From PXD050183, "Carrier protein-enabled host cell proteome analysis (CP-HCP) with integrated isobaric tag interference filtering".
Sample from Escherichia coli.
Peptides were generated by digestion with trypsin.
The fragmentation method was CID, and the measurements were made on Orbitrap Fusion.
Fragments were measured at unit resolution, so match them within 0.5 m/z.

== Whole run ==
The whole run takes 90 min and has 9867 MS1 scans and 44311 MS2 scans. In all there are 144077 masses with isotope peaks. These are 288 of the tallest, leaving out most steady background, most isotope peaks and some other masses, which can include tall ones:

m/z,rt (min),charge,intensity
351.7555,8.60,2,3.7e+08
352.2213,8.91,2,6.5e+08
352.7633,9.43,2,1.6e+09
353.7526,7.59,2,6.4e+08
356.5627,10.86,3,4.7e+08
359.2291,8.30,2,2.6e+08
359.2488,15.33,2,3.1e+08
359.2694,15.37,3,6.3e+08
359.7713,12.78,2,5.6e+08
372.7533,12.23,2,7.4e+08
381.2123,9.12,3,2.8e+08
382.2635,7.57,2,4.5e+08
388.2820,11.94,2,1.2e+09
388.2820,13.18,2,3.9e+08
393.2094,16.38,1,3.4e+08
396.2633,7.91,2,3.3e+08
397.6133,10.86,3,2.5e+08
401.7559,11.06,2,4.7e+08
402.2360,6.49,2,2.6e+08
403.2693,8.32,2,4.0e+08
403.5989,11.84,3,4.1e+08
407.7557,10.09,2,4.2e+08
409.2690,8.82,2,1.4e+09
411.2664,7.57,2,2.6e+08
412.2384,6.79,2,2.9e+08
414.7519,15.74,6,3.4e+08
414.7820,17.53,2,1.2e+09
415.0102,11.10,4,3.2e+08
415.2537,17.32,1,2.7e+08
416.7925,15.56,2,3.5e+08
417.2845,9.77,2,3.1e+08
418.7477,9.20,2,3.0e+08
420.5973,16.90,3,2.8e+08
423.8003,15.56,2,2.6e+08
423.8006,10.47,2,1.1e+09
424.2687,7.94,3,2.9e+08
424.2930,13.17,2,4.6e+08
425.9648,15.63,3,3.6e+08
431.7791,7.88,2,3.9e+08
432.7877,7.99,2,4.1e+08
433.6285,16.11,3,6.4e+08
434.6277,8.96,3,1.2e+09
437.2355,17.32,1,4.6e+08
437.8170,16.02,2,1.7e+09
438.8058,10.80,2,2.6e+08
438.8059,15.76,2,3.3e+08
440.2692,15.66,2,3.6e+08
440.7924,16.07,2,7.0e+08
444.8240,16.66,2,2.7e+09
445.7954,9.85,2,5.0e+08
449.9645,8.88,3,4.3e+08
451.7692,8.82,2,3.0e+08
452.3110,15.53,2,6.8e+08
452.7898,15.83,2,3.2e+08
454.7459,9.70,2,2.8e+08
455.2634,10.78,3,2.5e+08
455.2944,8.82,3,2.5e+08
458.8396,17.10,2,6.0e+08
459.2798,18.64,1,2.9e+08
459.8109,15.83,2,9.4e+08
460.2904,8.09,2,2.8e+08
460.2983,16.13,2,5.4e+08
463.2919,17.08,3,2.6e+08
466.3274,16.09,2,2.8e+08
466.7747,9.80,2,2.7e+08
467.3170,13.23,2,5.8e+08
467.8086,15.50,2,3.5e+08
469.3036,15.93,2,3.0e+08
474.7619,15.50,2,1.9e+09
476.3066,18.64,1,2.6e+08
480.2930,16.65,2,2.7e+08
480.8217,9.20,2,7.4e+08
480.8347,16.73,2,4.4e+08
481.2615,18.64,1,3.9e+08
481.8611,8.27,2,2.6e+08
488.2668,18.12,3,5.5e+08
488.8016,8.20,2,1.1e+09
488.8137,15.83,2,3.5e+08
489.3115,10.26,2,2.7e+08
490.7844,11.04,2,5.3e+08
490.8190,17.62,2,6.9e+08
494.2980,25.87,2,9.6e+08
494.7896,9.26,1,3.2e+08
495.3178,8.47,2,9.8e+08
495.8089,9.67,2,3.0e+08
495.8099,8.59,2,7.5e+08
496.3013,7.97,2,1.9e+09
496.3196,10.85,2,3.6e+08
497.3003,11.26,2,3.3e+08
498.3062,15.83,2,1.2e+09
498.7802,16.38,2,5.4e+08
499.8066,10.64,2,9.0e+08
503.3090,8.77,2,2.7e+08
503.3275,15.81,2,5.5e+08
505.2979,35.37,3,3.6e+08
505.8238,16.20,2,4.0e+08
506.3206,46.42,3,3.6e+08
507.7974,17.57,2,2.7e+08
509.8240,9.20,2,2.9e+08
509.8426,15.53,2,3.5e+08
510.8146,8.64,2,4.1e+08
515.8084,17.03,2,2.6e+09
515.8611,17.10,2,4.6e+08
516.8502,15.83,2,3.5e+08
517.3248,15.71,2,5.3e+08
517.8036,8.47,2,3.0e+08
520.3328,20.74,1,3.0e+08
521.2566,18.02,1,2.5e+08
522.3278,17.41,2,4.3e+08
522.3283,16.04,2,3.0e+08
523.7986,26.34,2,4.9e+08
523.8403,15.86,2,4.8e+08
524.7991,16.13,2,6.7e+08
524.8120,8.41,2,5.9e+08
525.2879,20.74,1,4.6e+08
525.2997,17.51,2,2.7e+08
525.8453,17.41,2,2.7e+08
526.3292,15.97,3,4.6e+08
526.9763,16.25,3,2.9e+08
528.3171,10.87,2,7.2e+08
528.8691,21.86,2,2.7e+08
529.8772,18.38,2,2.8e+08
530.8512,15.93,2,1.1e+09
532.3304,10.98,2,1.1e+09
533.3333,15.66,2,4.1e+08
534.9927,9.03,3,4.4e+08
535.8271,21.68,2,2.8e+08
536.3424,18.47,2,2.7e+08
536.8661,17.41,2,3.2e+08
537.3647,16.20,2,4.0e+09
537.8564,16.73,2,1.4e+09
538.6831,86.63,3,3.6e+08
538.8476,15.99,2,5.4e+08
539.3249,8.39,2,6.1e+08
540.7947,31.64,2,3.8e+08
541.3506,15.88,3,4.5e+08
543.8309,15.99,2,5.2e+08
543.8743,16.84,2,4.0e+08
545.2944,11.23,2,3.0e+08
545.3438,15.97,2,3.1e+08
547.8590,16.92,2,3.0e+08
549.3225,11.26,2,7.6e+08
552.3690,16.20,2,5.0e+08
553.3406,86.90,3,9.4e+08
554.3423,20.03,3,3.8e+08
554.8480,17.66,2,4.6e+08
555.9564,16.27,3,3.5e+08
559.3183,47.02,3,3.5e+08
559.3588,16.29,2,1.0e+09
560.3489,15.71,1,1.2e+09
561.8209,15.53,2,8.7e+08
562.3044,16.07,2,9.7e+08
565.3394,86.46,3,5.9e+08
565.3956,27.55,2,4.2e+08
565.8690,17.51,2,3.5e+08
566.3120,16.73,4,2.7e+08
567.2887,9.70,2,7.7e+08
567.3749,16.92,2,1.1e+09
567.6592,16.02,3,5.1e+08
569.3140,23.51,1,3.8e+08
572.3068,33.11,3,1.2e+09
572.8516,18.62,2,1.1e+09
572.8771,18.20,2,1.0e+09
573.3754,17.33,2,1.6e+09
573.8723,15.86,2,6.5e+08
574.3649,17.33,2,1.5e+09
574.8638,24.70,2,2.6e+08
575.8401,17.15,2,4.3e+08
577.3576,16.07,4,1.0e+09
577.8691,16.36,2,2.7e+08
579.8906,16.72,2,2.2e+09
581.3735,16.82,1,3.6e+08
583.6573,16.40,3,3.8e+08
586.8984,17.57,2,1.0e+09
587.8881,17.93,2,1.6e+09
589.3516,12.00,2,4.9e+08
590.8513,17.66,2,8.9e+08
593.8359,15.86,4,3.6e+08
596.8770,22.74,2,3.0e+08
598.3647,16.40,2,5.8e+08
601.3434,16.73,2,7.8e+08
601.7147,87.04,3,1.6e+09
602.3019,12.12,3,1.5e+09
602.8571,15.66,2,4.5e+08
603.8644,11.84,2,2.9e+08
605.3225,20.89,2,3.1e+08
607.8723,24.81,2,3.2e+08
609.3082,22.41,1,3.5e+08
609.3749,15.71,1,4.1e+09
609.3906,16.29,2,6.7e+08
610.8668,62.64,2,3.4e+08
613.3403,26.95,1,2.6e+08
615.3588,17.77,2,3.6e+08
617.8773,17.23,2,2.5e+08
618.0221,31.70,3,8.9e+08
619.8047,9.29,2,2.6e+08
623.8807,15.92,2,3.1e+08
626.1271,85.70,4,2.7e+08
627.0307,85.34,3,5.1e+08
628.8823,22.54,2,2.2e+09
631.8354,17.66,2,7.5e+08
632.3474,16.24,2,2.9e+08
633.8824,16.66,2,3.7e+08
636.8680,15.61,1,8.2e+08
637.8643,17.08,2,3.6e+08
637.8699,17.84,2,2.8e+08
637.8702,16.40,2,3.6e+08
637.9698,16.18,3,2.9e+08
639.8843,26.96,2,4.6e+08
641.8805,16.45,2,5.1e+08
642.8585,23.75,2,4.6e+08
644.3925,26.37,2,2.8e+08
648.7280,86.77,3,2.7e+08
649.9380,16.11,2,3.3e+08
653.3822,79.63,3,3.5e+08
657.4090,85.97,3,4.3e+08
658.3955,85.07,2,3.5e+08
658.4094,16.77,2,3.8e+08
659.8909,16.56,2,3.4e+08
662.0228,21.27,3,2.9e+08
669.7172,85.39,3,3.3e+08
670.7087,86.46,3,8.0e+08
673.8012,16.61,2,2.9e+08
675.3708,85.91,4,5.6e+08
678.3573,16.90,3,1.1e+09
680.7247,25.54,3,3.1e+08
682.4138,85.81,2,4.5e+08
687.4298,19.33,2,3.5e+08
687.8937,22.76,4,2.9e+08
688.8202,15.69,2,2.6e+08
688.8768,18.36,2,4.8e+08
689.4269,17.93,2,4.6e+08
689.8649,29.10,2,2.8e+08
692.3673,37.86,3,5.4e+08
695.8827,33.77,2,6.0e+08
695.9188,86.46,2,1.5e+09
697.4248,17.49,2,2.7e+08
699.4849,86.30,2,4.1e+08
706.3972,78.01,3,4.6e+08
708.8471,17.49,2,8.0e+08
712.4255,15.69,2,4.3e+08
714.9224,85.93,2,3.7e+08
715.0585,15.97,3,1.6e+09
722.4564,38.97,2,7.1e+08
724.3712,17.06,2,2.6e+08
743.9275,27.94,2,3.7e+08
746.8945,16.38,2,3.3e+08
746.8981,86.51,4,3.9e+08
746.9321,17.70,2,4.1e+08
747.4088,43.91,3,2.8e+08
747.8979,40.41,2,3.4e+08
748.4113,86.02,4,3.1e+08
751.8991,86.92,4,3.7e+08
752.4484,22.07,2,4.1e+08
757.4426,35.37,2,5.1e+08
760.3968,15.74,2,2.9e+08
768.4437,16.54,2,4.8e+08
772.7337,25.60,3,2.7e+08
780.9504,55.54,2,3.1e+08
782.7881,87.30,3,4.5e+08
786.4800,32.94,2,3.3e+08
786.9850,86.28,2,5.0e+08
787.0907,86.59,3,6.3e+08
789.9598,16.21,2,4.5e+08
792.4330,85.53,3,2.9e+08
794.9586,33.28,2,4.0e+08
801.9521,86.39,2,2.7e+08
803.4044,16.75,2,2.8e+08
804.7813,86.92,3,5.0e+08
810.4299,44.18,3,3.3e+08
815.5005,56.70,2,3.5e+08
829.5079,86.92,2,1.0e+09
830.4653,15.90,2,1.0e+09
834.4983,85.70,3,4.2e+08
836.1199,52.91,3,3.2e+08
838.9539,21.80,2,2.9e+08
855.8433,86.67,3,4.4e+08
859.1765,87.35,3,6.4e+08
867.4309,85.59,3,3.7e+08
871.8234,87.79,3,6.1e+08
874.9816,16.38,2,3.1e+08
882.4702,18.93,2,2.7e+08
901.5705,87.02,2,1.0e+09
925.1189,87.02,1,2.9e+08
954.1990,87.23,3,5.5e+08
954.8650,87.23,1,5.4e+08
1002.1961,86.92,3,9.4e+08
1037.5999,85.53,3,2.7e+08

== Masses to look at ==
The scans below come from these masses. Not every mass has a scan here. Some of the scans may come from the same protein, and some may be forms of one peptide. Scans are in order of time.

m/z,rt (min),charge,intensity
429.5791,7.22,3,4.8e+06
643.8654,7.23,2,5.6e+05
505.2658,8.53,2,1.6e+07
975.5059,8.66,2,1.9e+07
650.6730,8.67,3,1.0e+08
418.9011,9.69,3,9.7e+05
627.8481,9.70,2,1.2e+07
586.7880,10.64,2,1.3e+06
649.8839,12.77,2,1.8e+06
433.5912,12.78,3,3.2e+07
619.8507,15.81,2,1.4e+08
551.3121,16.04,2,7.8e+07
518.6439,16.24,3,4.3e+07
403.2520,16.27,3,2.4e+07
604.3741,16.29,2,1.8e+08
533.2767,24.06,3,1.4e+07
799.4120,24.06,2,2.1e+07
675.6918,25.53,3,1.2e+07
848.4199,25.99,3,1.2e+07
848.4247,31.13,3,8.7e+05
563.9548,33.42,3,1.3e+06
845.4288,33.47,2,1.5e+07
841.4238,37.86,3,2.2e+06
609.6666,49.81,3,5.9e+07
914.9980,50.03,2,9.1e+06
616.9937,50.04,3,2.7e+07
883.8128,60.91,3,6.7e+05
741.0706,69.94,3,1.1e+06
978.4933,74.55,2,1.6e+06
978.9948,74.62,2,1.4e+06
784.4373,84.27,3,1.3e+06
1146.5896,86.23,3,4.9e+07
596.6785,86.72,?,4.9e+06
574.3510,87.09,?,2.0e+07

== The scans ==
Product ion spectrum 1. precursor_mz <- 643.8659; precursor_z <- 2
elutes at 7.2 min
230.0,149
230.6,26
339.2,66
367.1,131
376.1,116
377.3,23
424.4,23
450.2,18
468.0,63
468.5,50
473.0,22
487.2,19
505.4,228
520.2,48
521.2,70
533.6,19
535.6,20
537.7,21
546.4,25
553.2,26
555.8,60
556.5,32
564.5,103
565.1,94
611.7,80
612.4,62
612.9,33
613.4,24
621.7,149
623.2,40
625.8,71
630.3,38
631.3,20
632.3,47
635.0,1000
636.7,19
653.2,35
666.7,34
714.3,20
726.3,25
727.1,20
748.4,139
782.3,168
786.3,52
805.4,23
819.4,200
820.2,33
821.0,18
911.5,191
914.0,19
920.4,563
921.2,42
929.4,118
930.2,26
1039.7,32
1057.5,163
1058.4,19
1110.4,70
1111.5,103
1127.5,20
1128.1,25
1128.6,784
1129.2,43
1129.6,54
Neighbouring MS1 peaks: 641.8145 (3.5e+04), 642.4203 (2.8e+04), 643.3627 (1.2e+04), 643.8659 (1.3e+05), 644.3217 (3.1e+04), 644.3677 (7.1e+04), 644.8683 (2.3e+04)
Possible peptides:
1) (+229.16)-HTANEEK(+229.16) - 0.99
Protein: PTS system mannitol-specific EIICBA component (mtlA, P00550)
Ion assignments:
376.1  y(1)
505.4  y(2)
748.4  y(4)
819.4  y(5)
920.4  y(6)
367.1  b(1)
468.0  b(2)
653.2  b(4)
782.3  b(5)
911.5  b(6)
450.2  b(2)-H2O
521.2  b(3)-H2O
339.2  a(1)
635.0  precursor-H2O^2
377.3  y(1) 13C
921.2  y(6) 13C

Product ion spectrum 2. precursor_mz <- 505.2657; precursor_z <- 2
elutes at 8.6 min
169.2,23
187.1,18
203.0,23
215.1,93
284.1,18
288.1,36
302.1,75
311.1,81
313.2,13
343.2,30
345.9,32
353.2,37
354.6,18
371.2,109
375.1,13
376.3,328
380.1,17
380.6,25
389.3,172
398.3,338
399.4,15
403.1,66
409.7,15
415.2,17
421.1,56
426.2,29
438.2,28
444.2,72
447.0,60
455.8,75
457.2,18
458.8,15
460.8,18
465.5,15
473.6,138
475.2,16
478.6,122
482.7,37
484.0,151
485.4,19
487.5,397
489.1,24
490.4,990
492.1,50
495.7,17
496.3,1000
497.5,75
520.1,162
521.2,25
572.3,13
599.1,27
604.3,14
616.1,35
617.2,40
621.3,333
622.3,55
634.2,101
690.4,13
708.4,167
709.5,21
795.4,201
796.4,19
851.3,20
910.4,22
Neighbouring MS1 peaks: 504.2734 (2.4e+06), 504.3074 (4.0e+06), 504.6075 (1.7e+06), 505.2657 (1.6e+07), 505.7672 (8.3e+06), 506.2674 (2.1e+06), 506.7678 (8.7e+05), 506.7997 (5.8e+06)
Possible peptides:
1) VDSSMNK(+229.16) - 0.99
Protein: Osmotically-inducible protein Y (osmY, P0AFH8)
Ion assignments:
376.3  y(1)
490.4  y(2)
621.3  y(3)
708.4  y(4)
795.4  y(5)
398.3  y(5)^2
910.4  y(6)
455.8  y(6)^2
215.1  b(2)
302.1  b(3)
520.1  b(5)
634.2  b(6)
371.2  b(4)-H2O
616.1  b(6)-H2O
617.2  b(6)-NH3
389.3  y(5)-H2O^2 or b(4)
496.3  precursor-H2O^2
521.2  b(5) 13C
622.3  y(3) 13C
709.5  y(4) 13C
796.4  y(5) 13C

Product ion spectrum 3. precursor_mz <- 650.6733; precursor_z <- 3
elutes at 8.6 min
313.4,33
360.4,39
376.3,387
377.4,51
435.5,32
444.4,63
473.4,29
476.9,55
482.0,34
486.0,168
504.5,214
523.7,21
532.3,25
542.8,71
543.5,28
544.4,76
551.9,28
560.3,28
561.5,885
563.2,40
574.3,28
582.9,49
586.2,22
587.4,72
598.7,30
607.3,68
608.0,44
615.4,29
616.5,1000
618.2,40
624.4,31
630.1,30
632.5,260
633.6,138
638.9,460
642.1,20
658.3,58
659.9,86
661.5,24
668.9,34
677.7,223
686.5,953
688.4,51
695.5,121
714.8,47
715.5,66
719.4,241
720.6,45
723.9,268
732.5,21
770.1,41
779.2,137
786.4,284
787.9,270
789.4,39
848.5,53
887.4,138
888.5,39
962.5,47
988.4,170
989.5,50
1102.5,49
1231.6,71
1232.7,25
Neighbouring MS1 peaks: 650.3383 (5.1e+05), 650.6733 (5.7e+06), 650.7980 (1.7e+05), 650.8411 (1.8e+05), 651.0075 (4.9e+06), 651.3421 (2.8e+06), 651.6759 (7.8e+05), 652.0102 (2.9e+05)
Possible peptides:
1) (+229.16)-ENNAQTTNESAGQK(+229.16) - 0.99
Protein: Osmotically-inducible protein Y (osmY, P0AFH8)
Ion assignments:
376.3  y(1)
504.5  y(2)
561.5  y(3)
632.5  y(4)
719.4  y(5)
848.5  y(6)
962.5  y(7)
482.0  y(7)^2
532.3  y(8)^2
582.9  y(9)^2
587.4  b(3)
658.3  b(4)
786.4  b(5)
887.4  b(6)
988.4  b(7)
1102.5  b(8)
551.9  b(8)^2
1231.6  b(9)
616.5  b(9)^2
659.9  b(10)^2
695.5  b(11)^2
723.9  b(12)^2
544.4  y(3)-NH3
615.4  y(4)-NH3
486.0  b(7)-H2O^2
686.5  b(11)-H2O^2
779.2  b(13)-H2O^2
377.4  y(1) 13C
633.6  y(4) 13C
720.6  y(5) 13C
888.5  b(6) 13C
989.5  b(7) 13C
1232.7  b(9) 13C

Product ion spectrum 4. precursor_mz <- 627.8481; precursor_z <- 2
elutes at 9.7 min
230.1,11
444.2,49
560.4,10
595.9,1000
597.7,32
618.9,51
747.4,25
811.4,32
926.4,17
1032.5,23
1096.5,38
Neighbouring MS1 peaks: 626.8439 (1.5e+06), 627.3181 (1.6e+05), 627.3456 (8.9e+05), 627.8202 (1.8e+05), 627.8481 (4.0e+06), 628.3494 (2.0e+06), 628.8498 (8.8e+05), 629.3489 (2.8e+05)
Possible peptides:
1) (+229.16)-VDSSM(+15.99)NK(+229.16) - 0.90
Protein: Osmotically-inducible protein Y (osmY, P0AFH8)
Ion assignments:
811.4  y(5)
926.4  y(6)
444.2  b(2)
747.4  b(5)-H2O
618.9  precursor-H2O^2

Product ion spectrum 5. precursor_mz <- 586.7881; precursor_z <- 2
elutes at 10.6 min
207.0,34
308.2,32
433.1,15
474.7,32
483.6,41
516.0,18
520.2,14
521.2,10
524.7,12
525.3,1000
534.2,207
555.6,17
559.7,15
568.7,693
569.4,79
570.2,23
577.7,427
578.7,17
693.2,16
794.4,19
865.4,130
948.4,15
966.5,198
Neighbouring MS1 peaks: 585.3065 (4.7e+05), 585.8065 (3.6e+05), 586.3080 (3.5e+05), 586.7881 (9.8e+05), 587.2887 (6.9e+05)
Possible peptides:
1) (+229.16)-GYAGDTATTS - 0.99
Protein: Osmotically-inducible protein Y (osmY, P0AFH8)
Ion assignments:
207.0  y(2)
308.2  y(3)
794.4  b(6)
865.4  b(7)
966.5  b(8)
577.7  precursor-H2O^2

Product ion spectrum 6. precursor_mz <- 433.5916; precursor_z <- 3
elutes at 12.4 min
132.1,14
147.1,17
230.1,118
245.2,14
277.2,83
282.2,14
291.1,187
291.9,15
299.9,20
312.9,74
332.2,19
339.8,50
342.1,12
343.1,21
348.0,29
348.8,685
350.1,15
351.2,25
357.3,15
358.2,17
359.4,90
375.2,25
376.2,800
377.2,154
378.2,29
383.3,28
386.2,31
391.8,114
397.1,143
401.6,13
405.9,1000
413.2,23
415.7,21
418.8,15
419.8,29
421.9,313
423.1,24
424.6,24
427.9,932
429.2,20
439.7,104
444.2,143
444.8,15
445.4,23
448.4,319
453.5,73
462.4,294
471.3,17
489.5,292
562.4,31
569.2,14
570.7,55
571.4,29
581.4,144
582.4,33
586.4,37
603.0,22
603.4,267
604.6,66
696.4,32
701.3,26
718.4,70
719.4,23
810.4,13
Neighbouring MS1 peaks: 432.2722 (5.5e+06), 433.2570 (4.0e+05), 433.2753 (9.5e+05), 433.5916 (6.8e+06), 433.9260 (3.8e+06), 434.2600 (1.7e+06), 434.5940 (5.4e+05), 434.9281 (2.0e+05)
Possible peptides:
1) (+229.16)-VDHDNIK(+229.16) - 0.98
Protein: Osmotically-inducible protein Y (osmY, P0AFH8)
Ion assignments:
376.2  y(1)
489.5  y(2)
603.4  y(3)
718.4  y(4)
444.2  b(2)
581.4  b(3)
291.1  b(3)^2
696.4  b(4)
348.8  b(4)^2
405.9  b(5)^2
462.4  b(6)^2
586.4  y(3)-NH3
359.4  y(1)-NH3 or y(4)^2
397.1  b(5)-H2O^2 or b(5)-NH3^2
427.9  precursor-H2O^3
377.2  y(1) 13C
582.4  b(3) 13C
604.6  y(3) 13C
719.4  y(4) 13C

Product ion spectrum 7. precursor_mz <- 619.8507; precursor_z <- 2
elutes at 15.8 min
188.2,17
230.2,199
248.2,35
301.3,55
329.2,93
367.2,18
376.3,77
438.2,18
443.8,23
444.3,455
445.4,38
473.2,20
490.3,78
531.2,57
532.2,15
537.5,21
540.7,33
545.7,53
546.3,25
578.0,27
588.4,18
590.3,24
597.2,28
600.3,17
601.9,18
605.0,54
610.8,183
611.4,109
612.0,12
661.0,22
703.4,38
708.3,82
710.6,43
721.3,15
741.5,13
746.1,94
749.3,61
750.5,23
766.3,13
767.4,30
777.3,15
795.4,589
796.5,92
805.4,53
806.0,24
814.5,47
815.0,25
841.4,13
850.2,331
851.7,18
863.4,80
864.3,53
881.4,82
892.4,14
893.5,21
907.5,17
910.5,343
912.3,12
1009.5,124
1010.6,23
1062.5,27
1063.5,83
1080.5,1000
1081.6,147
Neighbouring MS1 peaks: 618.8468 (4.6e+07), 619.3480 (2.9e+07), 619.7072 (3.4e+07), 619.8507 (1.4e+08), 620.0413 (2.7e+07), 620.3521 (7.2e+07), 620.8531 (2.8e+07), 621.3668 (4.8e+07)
Relative to scan 2, this peptide measures about 229.17 Da heavier. The peaks in common include scan 2's y(1), y(2), y(4), y(5) and y(6). Shifted by that mass: that scan's b(2) to 444.3, b(3) to 531.2, b(5) to 749.3, b(6) to 863.4.
Possible peptides:
1) (+229.16)-VDSSMNK(+229.16) - 0.95
Protein: Osmotically-inducible protein Y (osmY, P0AFH8)
Ion assignments:
376.3  y(1)
490.3  y(2)
708.3  y(4)
795.4  y(5)
910.5  y(6)
329.2  b(1)
444.3  b(2)
531.2  b(3)
749.3  b(5)
863.4  b(6)
473.2  y(2)-NH3
893.5  y(6)-NH3
600.3  b(4)-H2O
301.3  a(1)
610.8  precursor-H2O^2
445.4  b(2) 13C
532.2  b(3) 13C
750.5  b(5) 13C
796.5  y(5) 13C
864.3  b(6) 13C

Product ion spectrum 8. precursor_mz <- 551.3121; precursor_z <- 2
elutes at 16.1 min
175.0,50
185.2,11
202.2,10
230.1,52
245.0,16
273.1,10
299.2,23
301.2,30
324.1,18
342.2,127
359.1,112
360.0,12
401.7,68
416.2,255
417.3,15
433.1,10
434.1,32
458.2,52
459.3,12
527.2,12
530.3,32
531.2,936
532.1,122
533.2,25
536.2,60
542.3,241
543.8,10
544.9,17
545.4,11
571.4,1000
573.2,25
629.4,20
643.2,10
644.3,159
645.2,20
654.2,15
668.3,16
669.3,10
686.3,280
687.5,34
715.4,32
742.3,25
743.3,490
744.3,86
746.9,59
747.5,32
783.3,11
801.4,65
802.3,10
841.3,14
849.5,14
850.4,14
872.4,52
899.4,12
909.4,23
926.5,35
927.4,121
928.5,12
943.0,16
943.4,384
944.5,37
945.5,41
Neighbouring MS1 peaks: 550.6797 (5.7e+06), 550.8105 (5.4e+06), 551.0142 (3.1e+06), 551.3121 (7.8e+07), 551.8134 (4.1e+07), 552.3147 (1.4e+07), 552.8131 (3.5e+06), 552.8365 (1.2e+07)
Possible peptides:
1) (+229.16)-ADDIVPSR - 0.99
Protein: Osmotically-inducible protein Y (osmY, P0AFH8)
Ion assignments:
175.0  y(1)
359.1  y(3)
458.2  y(4)
571.4  y(5)
686.3  y(6)
801.4  y(7)
301.2  b(1)
416.2  b(2)
531.2  b(3)
644.3  b(4)
743.3  b(5)
927.4  b(7)
342.2  y(3)-NH3
909.4  b(7)-H2O
715.4  a(5)
542.3  precursor-H2O^2
360.0  y(3) 13C
417.3  b(2) 13C
459.3  y(4) 13C
532.1  b(3) 13C
645.2  b(4) 13C
687.5  y(6) 13C
744.3  b(5) 13C
802.3  y(7) 13C
928.5  b(7) 13C

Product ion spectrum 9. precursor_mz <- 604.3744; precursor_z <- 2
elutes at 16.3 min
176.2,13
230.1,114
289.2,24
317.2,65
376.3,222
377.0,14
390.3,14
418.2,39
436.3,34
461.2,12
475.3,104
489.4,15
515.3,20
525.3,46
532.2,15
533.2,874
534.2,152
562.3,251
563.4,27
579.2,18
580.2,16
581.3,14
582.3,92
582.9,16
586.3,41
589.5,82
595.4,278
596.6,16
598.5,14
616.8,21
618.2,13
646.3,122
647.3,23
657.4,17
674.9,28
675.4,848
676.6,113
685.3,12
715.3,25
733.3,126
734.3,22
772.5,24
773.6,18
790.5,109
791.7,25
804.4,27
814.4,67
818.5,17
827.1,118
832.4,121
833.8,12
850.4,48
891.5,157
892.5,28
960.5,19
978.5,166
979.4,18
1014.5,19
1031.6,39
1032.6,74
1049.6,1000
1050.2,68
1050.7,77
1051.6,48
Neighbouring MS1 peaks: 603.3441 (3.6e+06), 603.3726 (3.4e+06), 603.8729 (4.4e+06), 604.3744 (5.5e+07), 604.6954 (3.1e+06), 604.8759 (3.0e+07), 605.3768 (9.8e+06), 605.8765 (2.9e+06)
Possible peptides:
1) (+229.16)-STDISVK(+229.16) - 0.99
Protein: Osmotically-inducible protein Y (osmY, P0AFH8)
Ion assignments:
376.3  y(1)
475.3  y(2)
562.3  y(3)
675.4  y(4)
790.5  y(5)
891.5  y(6)
317.2  b(1)
418.2  b(2)
533.2  b(3)
646.3  b(4)
733.3  b(5)
832.4  b(6)
772.5  y(5)-H2O
515.3  b(3)-H2O
715.3  b(5)-H2O
814.4  b(6)-H2O
289.2  a(1)
804.4  a(6)
595.4  precursor-H2O^2
534.2  b(3) 13C
563.4  y(3) 13C
647.3  b(4) 13C
676.6  y(4) 13C
734.3  b(5) 13C
791.7  y(5) 13C
892.5  y(6) 13C

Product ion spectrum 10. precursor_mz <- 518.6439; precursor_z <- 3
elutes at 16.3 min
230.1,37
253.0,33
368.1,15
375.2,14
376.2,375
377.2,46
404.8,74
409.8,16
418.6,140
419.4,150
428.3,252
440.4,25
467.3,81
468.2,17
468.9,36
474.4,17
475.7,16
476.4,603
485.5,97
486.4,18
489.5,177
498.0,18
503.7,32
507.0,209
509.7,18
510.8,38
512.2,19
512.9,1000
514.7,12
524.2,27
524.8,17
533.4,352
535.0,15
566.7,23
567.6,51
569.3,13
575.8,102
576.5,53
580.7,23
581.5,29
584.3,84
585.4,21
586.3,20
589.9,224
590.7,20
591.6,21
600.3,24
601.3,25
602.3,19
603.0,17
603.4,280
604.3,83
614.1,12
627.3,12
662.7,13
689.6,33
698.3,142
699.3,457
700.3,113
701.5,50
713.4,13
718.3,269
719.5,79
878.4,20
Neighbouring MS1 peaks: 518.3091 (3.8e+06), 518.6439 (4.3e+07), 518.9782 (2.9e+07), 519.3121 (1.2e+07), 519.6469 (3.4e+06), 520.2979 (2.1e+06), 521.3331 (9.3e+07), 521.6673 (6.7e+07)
Compared with scan 6, the neutral mass is about 255.16 Da heavier. The peaks in common include scan 6's y(1), y(3) and y(4). Shifted by that mass, divided by the ion's charge: scan 6's b(2) to 699.3 (b(5) here), b(4)^2 to 476.4 (b(7)^2 here), b(5)^2 to 533.4 (b(8)^2 here), b(6)^2 to 589.9 (b(9)^2 here).
Possible peptides:
1) (+229.16)-AALVDHDNIK(+229.16) - 0.99
Protein: Osmotically-inducible protein Y (osmY, P0AFH8)
Ion assignments:
376.2  y(1)
603.4  y(3)
718.3  y(4)
428.3  y(5)^2
584.3  b(4)
699.3  b(5)
476.4  b(7)^2
533.4  b(8)^2
589.9  b(9)^2
524.2  b(8)-H2O^2
580.7  b(9)-H2O^2
418.6  b(6)^2 or y(9)^3
467.3  b(3)-H2O or b(7)-H2O^2
512.9  precursor-H2O^3
377.2  y(1) 13C
604.3  y(3) 13C
719.5  y(4) 13C

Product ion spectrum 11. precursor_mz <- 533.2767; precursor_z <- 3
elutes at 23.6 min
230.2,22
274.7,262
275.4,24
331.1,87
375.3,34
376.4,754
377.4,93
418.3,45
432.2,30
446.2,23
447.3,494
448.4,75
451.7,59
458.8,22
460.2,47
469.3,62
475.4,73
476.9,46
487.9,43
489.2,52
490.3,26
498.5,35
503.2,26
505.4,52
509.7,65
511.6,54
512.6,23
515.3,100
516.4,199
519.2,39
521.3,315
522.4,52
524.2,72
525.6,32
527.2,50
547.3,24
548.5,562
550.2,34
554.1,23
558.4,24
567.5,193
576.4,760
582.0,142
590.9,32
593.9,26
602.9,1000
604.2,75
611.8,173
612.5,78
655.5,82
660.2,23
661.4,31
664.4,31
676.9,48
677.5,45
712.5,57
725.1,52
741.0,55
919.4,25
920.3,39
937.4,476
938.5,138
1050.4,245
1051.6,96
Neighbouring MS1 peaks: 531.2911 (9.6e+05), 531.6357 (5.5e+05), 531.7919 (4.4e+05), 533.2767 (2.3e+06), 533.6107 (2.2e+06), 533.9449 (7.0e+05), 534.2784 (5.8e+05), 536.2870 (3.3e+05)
Possible peptides:
1) VGNFMDDSAITAK(+229.16) - 0.99
Protein: Osmotically-inducible protein Y (osmY, P0AFH8)
Ion assignments:
376.4  y(1)
447.3  y(2)
548.5  y(3)
274.7  y(3)^2
331.1  y(4)^2
590.9  y(9)^2
418.3  b(4)
937.4  b(9)
469.3  b(9)^2
1050.4  b(10)
576.4  b(11)^2
611.8  b(12)^2
516.4  y(8)-H2O^2
582.0  y(9)-H2O^2
655.5  y(10)-H2O^2
919.4  b(9)-H2O
567.5  b(11)-H2O^2
602.9  b(12)-H2O^2
521.3  a(5)
377.4  y(1) 13C
448.4  y(2) 13C
938.5  b(9) 13C
1051.6  b(10) 13C

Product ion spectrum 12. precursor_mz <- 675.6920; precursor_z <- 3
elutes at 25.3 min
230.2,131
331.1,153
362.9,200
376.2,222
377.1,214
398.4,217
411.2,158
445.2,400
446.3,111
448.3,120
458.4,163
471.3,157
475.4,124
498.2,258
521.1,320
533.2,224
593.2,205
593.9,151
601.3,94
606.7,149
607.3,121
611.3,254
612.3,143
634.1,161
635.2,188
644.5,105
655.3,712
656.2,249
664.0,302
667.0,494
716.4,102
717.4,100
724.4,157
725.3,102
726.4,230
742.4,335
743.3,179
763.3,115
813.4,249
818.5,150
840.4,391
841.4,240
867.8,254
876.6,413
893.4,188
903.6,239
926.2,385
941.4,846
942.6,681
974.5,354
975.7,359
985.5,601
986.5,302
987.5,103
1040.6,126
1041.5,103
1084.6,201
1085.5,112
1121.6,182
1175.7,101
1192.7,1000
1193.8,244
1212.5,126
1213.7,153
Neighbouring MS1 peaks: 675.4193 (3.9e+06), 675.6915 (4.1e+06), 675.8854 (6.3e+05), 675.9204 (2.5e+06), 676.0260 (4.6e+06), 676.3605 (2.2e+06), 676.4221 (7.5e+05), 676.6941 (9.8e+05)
Possible peptides:
1) (+229.16)-GASPLSAGDVTNDLSHVR - 0.99
Protein: PTS system mannitol-specific EIICBA component (mtlA, P00550)
Ion assignments:
411.2  y(3)
498.2  y(4)
611.3  y(5)
726.4  y(6)
840.4  y(7)
941.4  y(8)
471.3  y(8)^2
1040.6  y(9)
521.1  y(9)^2
1212.5  y(11)
606.7  y(11)^2
445.2  b(3)
655.3  b(5)
813.4  b(7)
985.5  b(9)
1084.6  b(10)
876.6  b(16)^2
926.2  b(17)^2
724.4  b(6)-H2O
742.4  b(6) or y(14)^2
446.3  b(3) 13C
656.2  b(5) 13C
841.4  y(7) 13C
986.5  b(9) 13C
1041.5  y(9) 13C
1085.5  b(10) 13C

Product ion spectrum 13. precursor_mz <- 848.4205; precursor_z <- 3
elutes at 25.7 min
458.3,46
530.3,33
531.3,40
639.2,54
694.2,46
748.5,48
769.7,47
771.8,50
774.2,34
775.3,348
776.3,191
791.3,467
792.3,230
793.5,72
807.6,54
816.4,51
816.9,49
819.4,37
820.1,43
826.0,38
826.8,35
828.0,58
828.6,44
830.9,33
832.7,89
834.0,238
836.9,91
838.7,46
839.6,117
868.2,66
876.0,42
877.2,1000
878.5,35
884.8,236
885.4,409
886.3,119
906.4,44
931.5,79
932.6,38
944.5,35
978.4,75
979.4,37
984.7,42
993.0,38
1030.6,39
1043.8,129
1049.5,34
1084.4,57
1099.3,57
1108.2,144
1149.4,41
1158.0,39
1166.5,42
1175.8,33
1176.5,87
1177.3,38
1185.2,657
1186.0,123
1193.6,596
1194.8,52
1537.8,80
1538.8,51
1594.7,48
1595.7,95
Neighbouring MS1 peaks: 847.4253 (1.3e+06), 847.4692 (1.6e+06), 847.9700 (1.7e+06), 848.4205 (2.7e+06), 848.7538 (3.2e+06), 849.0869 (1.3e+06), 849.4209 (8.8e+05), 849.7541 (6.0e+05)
Possible peptides: no reliable match

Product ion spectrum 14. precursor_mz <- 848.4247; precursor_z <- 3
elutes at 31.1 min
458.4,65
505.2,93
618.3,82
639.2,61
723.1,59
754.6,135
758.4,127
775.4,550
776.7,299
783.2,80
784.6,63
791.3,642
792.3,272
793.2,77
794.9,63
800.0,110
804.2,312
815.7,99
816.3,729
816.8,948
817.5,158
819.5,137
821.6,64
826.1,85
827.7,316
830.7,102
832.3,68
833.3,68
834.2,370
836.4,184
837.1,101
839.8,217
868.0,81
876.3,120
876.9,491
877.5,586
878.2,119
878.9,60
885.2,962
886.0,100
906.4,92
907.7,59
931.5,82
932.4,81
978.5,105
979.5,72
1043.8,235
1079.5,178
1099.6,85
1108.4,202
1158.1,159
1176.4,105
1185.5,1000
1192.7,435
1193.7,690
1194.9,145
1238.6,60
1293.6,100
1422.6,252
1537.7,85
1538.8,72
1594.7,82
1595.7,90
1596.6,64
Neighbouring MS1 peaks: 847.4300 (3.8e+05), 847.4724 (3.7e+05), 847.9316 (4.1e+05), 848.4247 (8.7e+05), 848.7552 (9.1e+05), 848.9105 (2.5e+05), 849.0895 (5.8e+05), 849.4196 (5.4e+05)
Possible peptides: no confident match

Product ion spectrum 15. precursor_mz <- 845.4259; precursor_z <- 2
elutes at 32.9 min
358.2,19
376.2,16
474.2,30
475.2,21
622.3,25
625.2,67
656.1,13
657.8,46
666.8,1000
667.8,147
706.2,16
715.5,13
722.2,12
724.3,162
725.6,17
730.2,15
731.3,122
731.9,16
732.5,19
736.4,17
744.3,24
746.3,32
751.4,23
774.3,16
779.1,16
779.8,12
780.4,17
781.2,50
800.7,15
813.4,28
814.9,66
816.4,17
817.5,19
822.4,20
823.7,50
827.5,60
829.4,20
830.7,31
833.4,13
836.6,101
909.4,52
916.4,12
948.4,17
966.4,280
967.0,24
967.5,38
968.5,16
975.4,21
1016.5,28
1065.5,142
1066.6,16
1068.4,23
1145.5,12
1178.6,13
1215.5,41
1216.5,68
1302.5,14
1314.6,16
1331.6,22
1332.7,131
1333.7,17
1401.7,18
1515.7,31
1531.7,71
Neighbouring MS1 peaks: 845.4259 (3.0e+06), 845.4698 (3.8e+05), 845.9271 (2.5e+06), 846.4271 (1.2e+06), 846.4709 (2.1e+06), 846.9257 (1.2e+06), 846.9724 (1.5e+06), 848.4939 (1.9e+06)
Possible peptides:
1) (+229.16)-EDAGLNSWLGEGGR - 0.90
Protein: Glutathione/L-cysteine transport system ATP-binding/permease protein CydC (cydC, P23886)
Ion assignments:
975.4  y(9)
1216.5  y(12)
1331.6  y(13)
474.2  b(2)
1215.5  b(9)
1515.7  b(13)
836.6  precursor-H2O^2

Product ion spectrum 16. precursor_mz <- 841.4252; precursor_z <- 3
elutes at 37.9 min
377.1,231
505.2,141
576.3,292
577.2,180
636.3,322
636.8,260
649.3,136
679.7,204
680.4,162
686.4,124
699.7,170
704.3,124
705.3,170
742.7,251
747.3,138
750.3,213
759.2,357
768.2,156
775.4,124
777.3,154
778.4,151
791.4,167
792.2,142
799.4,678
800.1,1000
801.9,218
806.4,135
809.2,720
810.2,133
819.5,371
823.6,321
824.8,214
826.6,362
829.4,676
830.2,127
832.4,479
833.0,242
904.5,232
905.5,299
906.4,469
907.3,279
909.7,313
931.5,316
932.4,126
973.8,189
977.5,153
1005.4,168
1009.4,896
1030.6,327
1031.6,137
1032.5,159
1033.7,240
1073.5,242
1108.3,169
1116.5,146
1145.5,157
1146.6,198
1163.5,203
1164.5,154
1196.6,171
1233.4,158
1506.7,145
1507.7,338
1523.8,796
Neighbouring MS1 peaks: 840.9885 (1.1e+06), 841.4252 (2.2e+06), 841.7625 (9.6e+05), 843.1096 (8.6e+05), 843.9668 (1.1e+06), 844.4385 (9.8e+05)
Possible peptides:
1) (+229.16)-VETTDGVVQ(+0.98)LSGTVDSQAQSDR - 0.80
2) (+229.16)-VETTDGVVQLSGTVDSQAQSDR via the M+1 peak - 0.10
Protein: Osmotically-inducible protein Y (osmY, P0AFH8)
Ion assignments, assuming the first:
377.1  y(3)
505.2  y(4)
576.3  y(5)
704.3  y(6)
791.4  y(7)
906.4  y(8)
1005.4  y(9)
1163.5  y(11)
775.4  b(5)
832.4  b(6)
931.5  b(7)
1030.6  b(8)
680.4  b(11)^2
759.2  b(13)^2
809.2  b(14)^2
909.7  b(16)^2
1009.4  b(18)^2
1073.5  b(19)^2
1145.5  y(11)-H2O
750.3  b(13)-H2O^2
800.1  b(14)-H2O^2
1108.3  b(20)-H2O^2
907.3  y(8) 13C
932.4  b(7) 13C
1031.6  b(8) 13C
1164.5  y(11) 13C

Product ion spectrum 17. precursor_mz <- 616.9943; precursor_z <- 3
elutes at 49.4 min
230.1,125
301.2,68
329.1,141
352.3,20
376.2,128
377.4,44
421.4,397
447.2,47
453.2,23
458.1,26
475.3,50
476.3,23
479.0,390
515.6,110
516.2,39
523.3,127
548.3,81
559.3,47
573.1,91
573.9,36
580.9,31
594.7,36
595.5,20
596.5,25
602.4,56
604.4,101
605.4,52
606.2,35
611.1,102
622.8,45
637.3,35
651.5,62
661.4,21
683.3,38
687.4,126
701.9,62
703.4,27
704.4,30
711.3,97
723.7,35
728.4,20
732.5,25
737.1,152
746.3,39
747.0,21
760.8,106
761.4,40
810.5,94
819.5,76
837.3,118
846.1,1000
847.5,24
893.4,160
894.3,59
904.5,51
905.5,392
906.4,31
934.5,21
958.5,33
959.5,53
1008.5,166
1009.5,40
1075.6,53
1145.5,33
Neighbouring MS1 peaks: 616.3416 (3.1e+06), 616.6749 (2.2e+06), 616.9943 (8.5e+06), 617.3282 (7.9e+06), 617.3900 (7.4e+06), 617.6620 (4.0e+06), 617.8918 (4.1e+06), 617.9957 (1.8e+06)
Possible peptides: none found

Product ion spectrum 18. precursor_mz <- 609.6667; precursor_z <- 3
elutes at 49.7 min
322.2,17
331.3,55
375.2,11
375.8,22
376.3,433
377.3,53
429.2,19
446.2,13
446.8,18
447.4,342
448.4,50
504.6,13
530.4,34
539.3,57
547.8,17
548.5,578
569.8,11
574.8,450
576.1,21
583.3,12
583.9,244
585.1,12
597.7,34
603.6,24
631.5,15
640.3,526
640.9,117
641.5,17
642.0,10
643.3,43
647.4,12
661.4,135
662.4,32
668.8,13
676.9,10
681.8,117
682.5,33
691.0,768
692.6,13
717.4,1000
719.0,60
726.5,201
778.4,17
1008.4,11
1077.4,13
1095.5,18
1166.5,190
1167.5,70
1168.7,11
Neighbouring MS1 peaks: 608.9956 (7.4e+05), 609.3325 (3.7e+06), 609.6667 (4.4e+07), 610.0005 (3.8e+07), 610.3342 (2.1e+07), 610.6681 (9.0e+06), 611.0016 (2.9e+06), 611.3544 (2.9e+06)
Against scan 11, the neutral mass is about 229.17 Da heavier. The peaks in common include that scan's y(1), y(2) and y(4)^2. Moved by the same mass, divided by the ion's charge: scan 11's b(9) to 1166.5, b(9)^2 to 583.9, b(11)^2 to 691.0, b(12)^2 to 726.5.
Possible peptides:
1) (+229.16)-VGNFMDDSAITAK(+229.16) - 0.99
Protein: Osmotically-inducible protein Y (osmY, P0AFH8)
Ion assignments:
376.3  y(1)
447.4  y(2)
661.4  y(4)
331.3  y(4)^2
1166.5  b(9)
583.9  b(9)^2
640.3  b(10)^2
691.0  b(11)^2
726.5  b(12)^2
530.4  y(3)-H2O
539.3  b(8)-H2O^2
574.8  b(9)-H2O^2
681.8  b(11)-H2O^2
717.4  b(12)-H2O^2
548.5  y(3) or b(8)^2
377.3  y(1) 13C
448.4  y(2) 13C
662.4  y(4) 13C
1167.5  b(9) 13C

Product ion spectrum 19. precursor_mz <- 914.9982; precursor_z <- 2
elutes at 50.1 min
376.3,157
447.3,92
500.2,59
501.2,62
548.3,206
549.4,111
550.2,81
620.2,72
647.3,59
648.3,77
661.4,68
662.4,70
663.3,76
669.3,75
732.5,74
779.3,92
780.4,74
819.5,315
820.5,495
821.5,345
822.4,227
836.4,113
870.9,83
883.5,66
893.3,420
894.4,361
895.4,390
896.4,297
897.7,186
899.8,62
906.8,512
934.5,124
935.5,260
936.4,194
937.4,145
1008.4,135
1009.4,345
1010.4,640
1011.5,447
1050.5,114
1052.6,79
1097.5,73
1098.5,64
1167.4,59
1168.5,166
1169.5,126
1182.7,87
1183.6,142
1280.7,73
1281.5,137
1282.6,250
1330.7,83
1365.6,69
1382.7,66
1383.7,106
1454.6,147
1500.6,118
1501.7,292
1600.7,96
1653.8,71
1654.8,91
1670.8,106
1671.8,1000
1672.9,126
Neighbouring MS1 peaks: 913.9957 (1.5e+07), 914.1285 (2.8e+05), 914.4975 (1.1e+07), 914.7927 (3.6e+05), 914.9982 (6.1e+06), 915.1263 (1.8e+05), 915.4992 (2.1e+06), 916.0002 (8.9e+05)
Possible peptides:
1) (+229.16)-VGN(+0.98)FMDDSAITAK(+229.16) via the M+1 peak - 0.85
Protein: Osmotically-inducible protein Y (osmY, P0AFH8)
Ion assignments:
376.3  y(1)
447.3  y(2)
548.3  y(3)
661.4  y(4)
732.5  y(5)
819.5  y(6)
934.5  y(7)
501.2  b(3)
648.3  b(4)
779.3  b(5)
1009.4  b(7)
1167.4  b(9)
1280.7  b(10)
620.2  a(4)

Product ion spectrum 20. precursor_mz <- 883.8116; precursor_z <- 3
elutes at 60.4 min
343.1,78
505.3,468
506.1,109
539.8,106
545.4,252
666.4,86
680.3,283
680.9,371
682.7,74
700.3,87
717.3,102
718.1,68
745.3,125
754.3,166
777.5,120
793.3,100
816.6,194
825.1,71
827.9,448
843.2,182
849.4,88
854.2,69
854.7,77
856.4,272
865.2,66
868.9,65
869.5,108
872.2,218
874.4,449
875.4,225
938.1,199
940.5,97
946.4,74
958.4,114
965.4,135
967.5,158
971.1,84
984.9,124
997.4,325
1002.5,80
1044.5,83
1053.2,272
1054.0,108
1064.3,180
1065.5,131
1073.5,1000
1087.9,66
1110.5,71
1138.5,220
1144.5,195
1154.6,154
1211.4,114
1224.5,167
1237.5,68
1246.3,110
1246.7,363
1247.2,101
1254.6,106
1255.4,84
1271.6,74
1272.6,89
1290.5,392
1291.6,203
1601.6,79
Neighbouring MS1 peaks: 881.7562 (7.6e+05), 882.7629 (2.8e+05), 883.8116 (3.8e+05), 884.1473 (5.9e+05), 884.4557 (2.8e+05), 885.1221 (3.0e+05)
Possible peptides:
1) (+229.16)-ISDLTDQK(+229.16)PEVTFPDTQTR - 0.99
Protein: Glutathione/L-cysteine transport system ATP-binding/permease protein CydC (cydC, P23886)
Ion assignments:
505.3  y(4)
717.3  y(6)
965.4  y(8)
1290.5  y(11)
946.4  y(14)^2
1053.2  y(16)^2
1110.5  y(17)^2
1154.6  y(18)^2
343.1  b(1)
545.4  b(3)
874.4  b(6)
1002.5  b(7)
680.9  b(8)^2
793.3  b(10)^2
843.2  b(11)^2
1073.5  b(15)^2
700.3  y(6)-NH3
1272.6  y(11)-H2O
856.4  b(6)-H2O
1064.3  y(9) or b(15)-H2O^2
875.4  b(6) 13C
1291.6  y(11) 13C

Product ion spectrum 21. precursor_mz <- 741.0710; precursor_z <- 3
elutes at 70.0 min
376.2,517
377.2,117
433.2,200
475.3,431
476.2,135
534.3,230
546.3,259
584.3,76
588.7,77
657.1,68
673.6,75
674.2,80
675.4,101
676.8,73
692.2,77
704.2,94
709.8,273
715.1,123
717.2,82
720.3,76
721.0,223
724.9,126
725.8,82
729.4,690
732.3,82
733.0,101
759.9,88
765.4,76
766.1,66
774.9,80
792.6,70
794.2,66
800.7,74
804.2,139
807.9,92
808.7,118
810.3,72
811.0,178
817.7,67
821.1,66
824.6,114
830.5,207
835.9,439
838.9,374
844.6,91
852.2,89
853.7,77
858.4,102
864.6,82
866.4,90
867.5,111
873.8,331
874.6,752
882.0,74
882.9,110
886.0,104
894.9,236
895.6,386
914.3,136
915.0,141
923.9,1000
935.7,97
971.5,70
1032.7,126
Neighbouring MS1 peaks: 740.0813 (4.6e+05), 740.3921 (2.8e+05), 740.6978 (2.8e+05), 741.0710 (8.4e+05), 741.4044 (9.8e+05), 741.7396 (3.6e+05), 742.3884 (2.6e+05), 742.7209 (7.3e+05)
Possible peptides:
1) VVTLSGFVESQAQAEEAVK(+229.16) - 0.85
Protein: Osmotically-inducible protein Y (osmY, P0AFH8)
Ion assignments:
376.2  y(1)
475.3  y(2)
546.3  y(3)
675.4  y(4)
804.2  y(5)
759.9  y(12)^2
704.2  b(7)
838.9  b(16)^2
873.8  b(17)^2
923.9  b(18)^2
858.4  y(6)-NH3
709.8  y(11)^2 or b(14)^2
377.2  y(1) 13C
476.2  y(2) 13C

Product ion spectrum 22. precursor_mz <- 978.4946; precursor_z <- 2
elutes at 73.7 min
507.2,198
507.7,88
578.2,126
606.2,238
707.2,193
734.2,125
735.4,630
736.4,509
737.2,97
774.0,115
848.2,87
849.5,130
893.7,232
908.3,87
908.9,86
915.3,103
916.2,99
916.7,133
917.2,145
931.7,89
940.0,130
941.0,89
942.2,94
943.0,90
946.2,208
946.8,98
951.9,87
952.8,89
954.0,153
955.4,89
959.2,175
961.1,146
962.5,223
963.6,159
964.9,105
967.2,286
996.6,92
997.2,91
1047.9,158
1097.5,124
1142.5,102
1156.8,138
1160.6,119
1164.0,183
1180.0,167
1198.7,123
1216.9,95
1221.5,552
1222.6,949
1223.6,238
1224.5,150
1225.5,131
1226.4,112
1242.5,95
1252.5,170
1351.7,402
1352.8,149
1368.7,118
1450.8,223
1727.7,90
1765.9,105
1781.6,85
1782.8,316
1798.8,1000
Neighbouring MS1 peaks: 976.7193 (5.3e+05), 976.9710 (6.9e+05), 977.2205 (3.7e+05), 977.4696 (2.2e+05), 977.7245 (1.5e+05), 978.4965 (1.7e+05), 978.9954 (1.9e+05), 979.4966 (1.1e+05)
Possible peptides:
1) (+229.16)-GGYVEPEYVQAMLDR - 0.99
Protein: PTS system mannitol-specific EIICBA component (mtlA, P00550)
Ion assignments:
1221.5  y(10)
507.2  b(3)
606.2  b(4)
735.4  b(5)
1351.7  b(10)
1352.8  b(10) 13C

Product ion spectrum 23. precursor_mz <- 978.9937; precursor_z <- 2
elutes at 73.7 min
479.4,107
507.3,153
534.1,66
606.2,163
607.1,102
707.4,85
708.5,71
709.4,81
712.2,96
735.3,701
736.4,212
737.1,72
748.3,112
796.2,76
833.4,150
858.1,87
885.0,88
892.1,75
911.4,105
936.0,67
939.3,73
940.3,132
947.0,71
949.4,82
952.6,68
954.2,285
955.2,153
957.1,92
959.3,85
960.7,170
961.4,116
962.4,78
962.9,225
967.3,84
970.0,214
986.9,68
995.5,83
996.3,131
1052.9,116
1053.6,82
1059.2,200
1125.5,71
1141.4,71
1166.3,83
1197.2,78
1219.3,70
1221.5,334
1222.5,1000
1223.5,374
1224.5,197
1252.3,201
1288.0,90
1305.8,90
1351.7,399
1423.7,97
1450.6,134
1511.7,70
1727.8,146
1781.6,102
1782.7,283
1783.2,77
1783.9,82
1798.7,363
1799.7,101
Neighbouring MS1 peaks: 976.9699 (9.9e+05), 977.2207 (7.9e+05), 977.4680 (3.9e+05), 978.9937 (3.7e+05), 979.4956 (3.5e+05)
Relative to scan 22, this peptide measures about 1.00 Da heavier. The peaks in common include that scan's b(3), b(4) and b(5).
Possible peptides:
1) (+229.16)-GGYVEPEYVQ(+0.98)AMLDR - 0.90
Protein: PTS system mannitol-specific EIICBA component (mtlA, P00550)
Ion assignments:
534.1  y(4)
833.4  y(7)
996.3  y(8)
1125.5  y(9)
1222.5  y(10)
1351.7  y(11)
1450.6  y(12)
507.3  b(3)
606.2  b(4)
735.3  b(5)
961.4  b(7)
1423.7  b(11)
1782.7  b(14)
970.0  precursor-H2O^2
736.4  b(5) 13C
962.4  b(7) 13C

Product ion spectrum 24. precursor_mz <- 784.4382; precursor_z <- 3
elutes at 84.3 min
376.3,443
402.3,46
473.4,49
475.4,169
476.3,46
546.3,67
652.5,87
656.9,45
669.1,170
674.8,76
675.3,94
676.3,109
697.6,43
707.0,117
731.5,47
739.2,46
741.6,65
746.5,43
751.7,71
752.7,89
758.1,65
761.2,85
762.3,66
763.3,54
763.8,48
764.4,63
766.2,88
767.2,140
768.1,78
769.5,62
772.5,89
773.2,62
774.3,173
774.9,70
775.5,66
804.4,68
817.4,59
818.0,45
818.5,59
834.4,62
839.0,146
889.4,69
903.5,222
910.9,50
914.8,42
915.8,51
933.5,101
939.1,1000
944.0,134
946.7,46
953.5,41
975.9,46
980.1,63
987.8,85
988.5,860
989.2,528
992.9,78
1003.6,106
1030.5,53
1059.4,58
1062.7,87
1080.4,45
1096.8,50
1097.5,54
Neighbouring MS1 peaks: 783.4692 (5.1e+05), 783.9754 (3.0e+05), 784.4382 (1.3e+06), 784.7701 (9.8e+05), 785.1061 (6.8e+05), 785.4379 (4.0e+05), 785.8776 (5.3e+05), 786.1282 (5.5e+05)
Against scan 21, the neutral mass is about 130.10 Da heavier. The peaks in common include that scan's y(1), y(2), y(3) and y(5). Moved by the same mass, divided by the ion's charge: that scan's b(7) to 834.4 (b(6) here), b(16)^2 to 903.5 (b(15)^2 here), b(17)^2 to 939.1 (b(16)^2 here), b(18)^2 to 988.5 (b(17)^2 here).
Possible peptides:
1) (+229.16)-VTLSGFVESQAQAEEAVK(+229.16) - 0.90
Protein: Osmotically-inducible protein Y (osmY, P0AFH8)
Ion assignments:
376.3  y(1)
475.4  y(2)
546.3  y(3)
804.4  y(5)
1003.6  y(7)
834.4  b(6)
933.5  b(7)
1062.7  b(8)
774.3  b(13)^2
839.0  b(14)^2
903.5  b(15)^2
939.1  b(16)^2
988.5  b(17)^2
402.3  a(2)
675.3  y(4) or b(11)^2
476.3  y(2) 13C

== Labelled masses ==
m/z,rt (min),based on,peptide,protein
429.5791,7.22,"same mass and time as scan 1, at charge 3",(+229.16)-HTANEEK(+229.16),mtlA
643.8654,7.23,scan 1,(+229.16)-HTANEEK(+229.16),mtlA
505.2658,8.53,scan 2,VDSSMNK(+229.16),osmY
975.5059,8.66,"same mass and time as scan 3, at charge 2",(+229.16)-ENNAQTTNESAGQK(+229.16),osmY
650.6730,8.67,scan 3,(+229.16)-ENNAQTTNESAGQK(+229.16),osmY
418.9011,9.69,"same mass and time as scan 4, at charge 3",(+229.16)-VDSSM(+15.99)NK(+229.16),osmY
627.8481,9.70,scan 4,(+229.16)-VDSSM(+15.99)NK(+229.16),osmY
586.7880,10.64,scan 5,(+229.16)-GYAGDTATTS,osmY
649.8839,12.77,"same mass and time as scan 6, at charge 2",(+229.16)-VDHDNIK(+229.16),osmY
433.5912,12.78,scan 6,(+229.16)-VDHDNIK(+229.16),osmY
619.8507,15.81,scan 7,(+229.16)-VDSSMNK(+229.16),osmY
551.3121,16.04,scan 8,(+229.16)-ADDIVPSR,osmY
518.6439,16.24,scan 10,(+229.16)-AALVDHDNIK(+229.16),osmY
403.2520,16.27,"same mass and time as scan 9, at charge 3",(+229.16)-STDISVK(+229.16),osmY
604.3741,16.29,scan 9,(+229.16)-STDISVK(+229.16),osmY
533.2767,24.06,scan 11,VGNFMDDSAITAK(+229.16),osmY
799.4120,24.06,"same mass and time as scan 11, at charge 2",VGNFMDDSAITAK(+229.16),osmY
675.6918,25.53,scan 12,(+229.16)-GASPLSAGDVTNDLSHVR,mtlA
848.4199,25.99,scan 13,unassigned,-
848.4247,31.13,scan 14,unassigned,-
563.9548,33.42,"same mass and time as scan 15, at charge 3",(+229.16)-EDAGLNSWLGEGGR,cydC
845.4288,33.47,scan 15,(+229.16)-EDAGLNSWLGEGGR,cydC
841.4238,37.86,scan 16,(+229.16)-VETTDGVVQ(+0.98)LSGTVDSQAQSDR (modification uncertain),osmY
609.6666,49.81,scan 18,(+229.16)-VGNFMDDSAITAK(+229.16),osmY
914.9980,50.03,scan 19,(+229.16)-VGN(+0.98)FMDDSAITAK(+229.16) via the M+1 peak,osmY
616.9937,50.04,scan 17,unassigned,-
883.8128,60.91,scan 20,(+229.16)-ISDLTDQK(+229.16)PEVTFPDTQTR,cydC
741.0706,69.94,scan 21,VVTLSGFVESQAQAEEAVK(+229.16),osmY
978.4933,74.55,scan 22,(+229.16)-GGYVEPEYVQAMLDR,mtlA
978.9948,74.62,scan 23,(+229.16)-GGYVEPEYVQ(+0.98)AMLDR,mtlA
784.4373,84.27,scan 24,(+229.16)-VTLSGFVESQAQAEEAVK(+229.16),osmY
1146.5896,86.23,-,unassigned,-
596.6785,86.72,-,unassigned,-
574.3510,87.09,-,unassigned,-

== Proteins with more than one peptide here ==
- Scans 1, 12, 22 and 23: 3 peptides of PTS system mannitol-specific EIICBA component (mtlA, P00550). These scans cover residues 361-378, 471-477 and 524-538 of its 637 residues.
- Scans 2, 3, 4, 5, 6, 7, 8, 9, 10, 11, 16, 18, 19, 21 and 24: 11 peptides of Osmotically-inducible protein Y (osmY, P0AFH8). These scans cover residues 29-62, 65-81, 86-104, 131-140, 148-155 and 159-180 of its 201 residues.
- Scans 15 and 20: 2 peptides of Glutathione/L-cysteine transport system ATP-binding/permease protein CydC (cydC, P23886). These scans cover residues 314-332 and 460-473 of its 573 residues.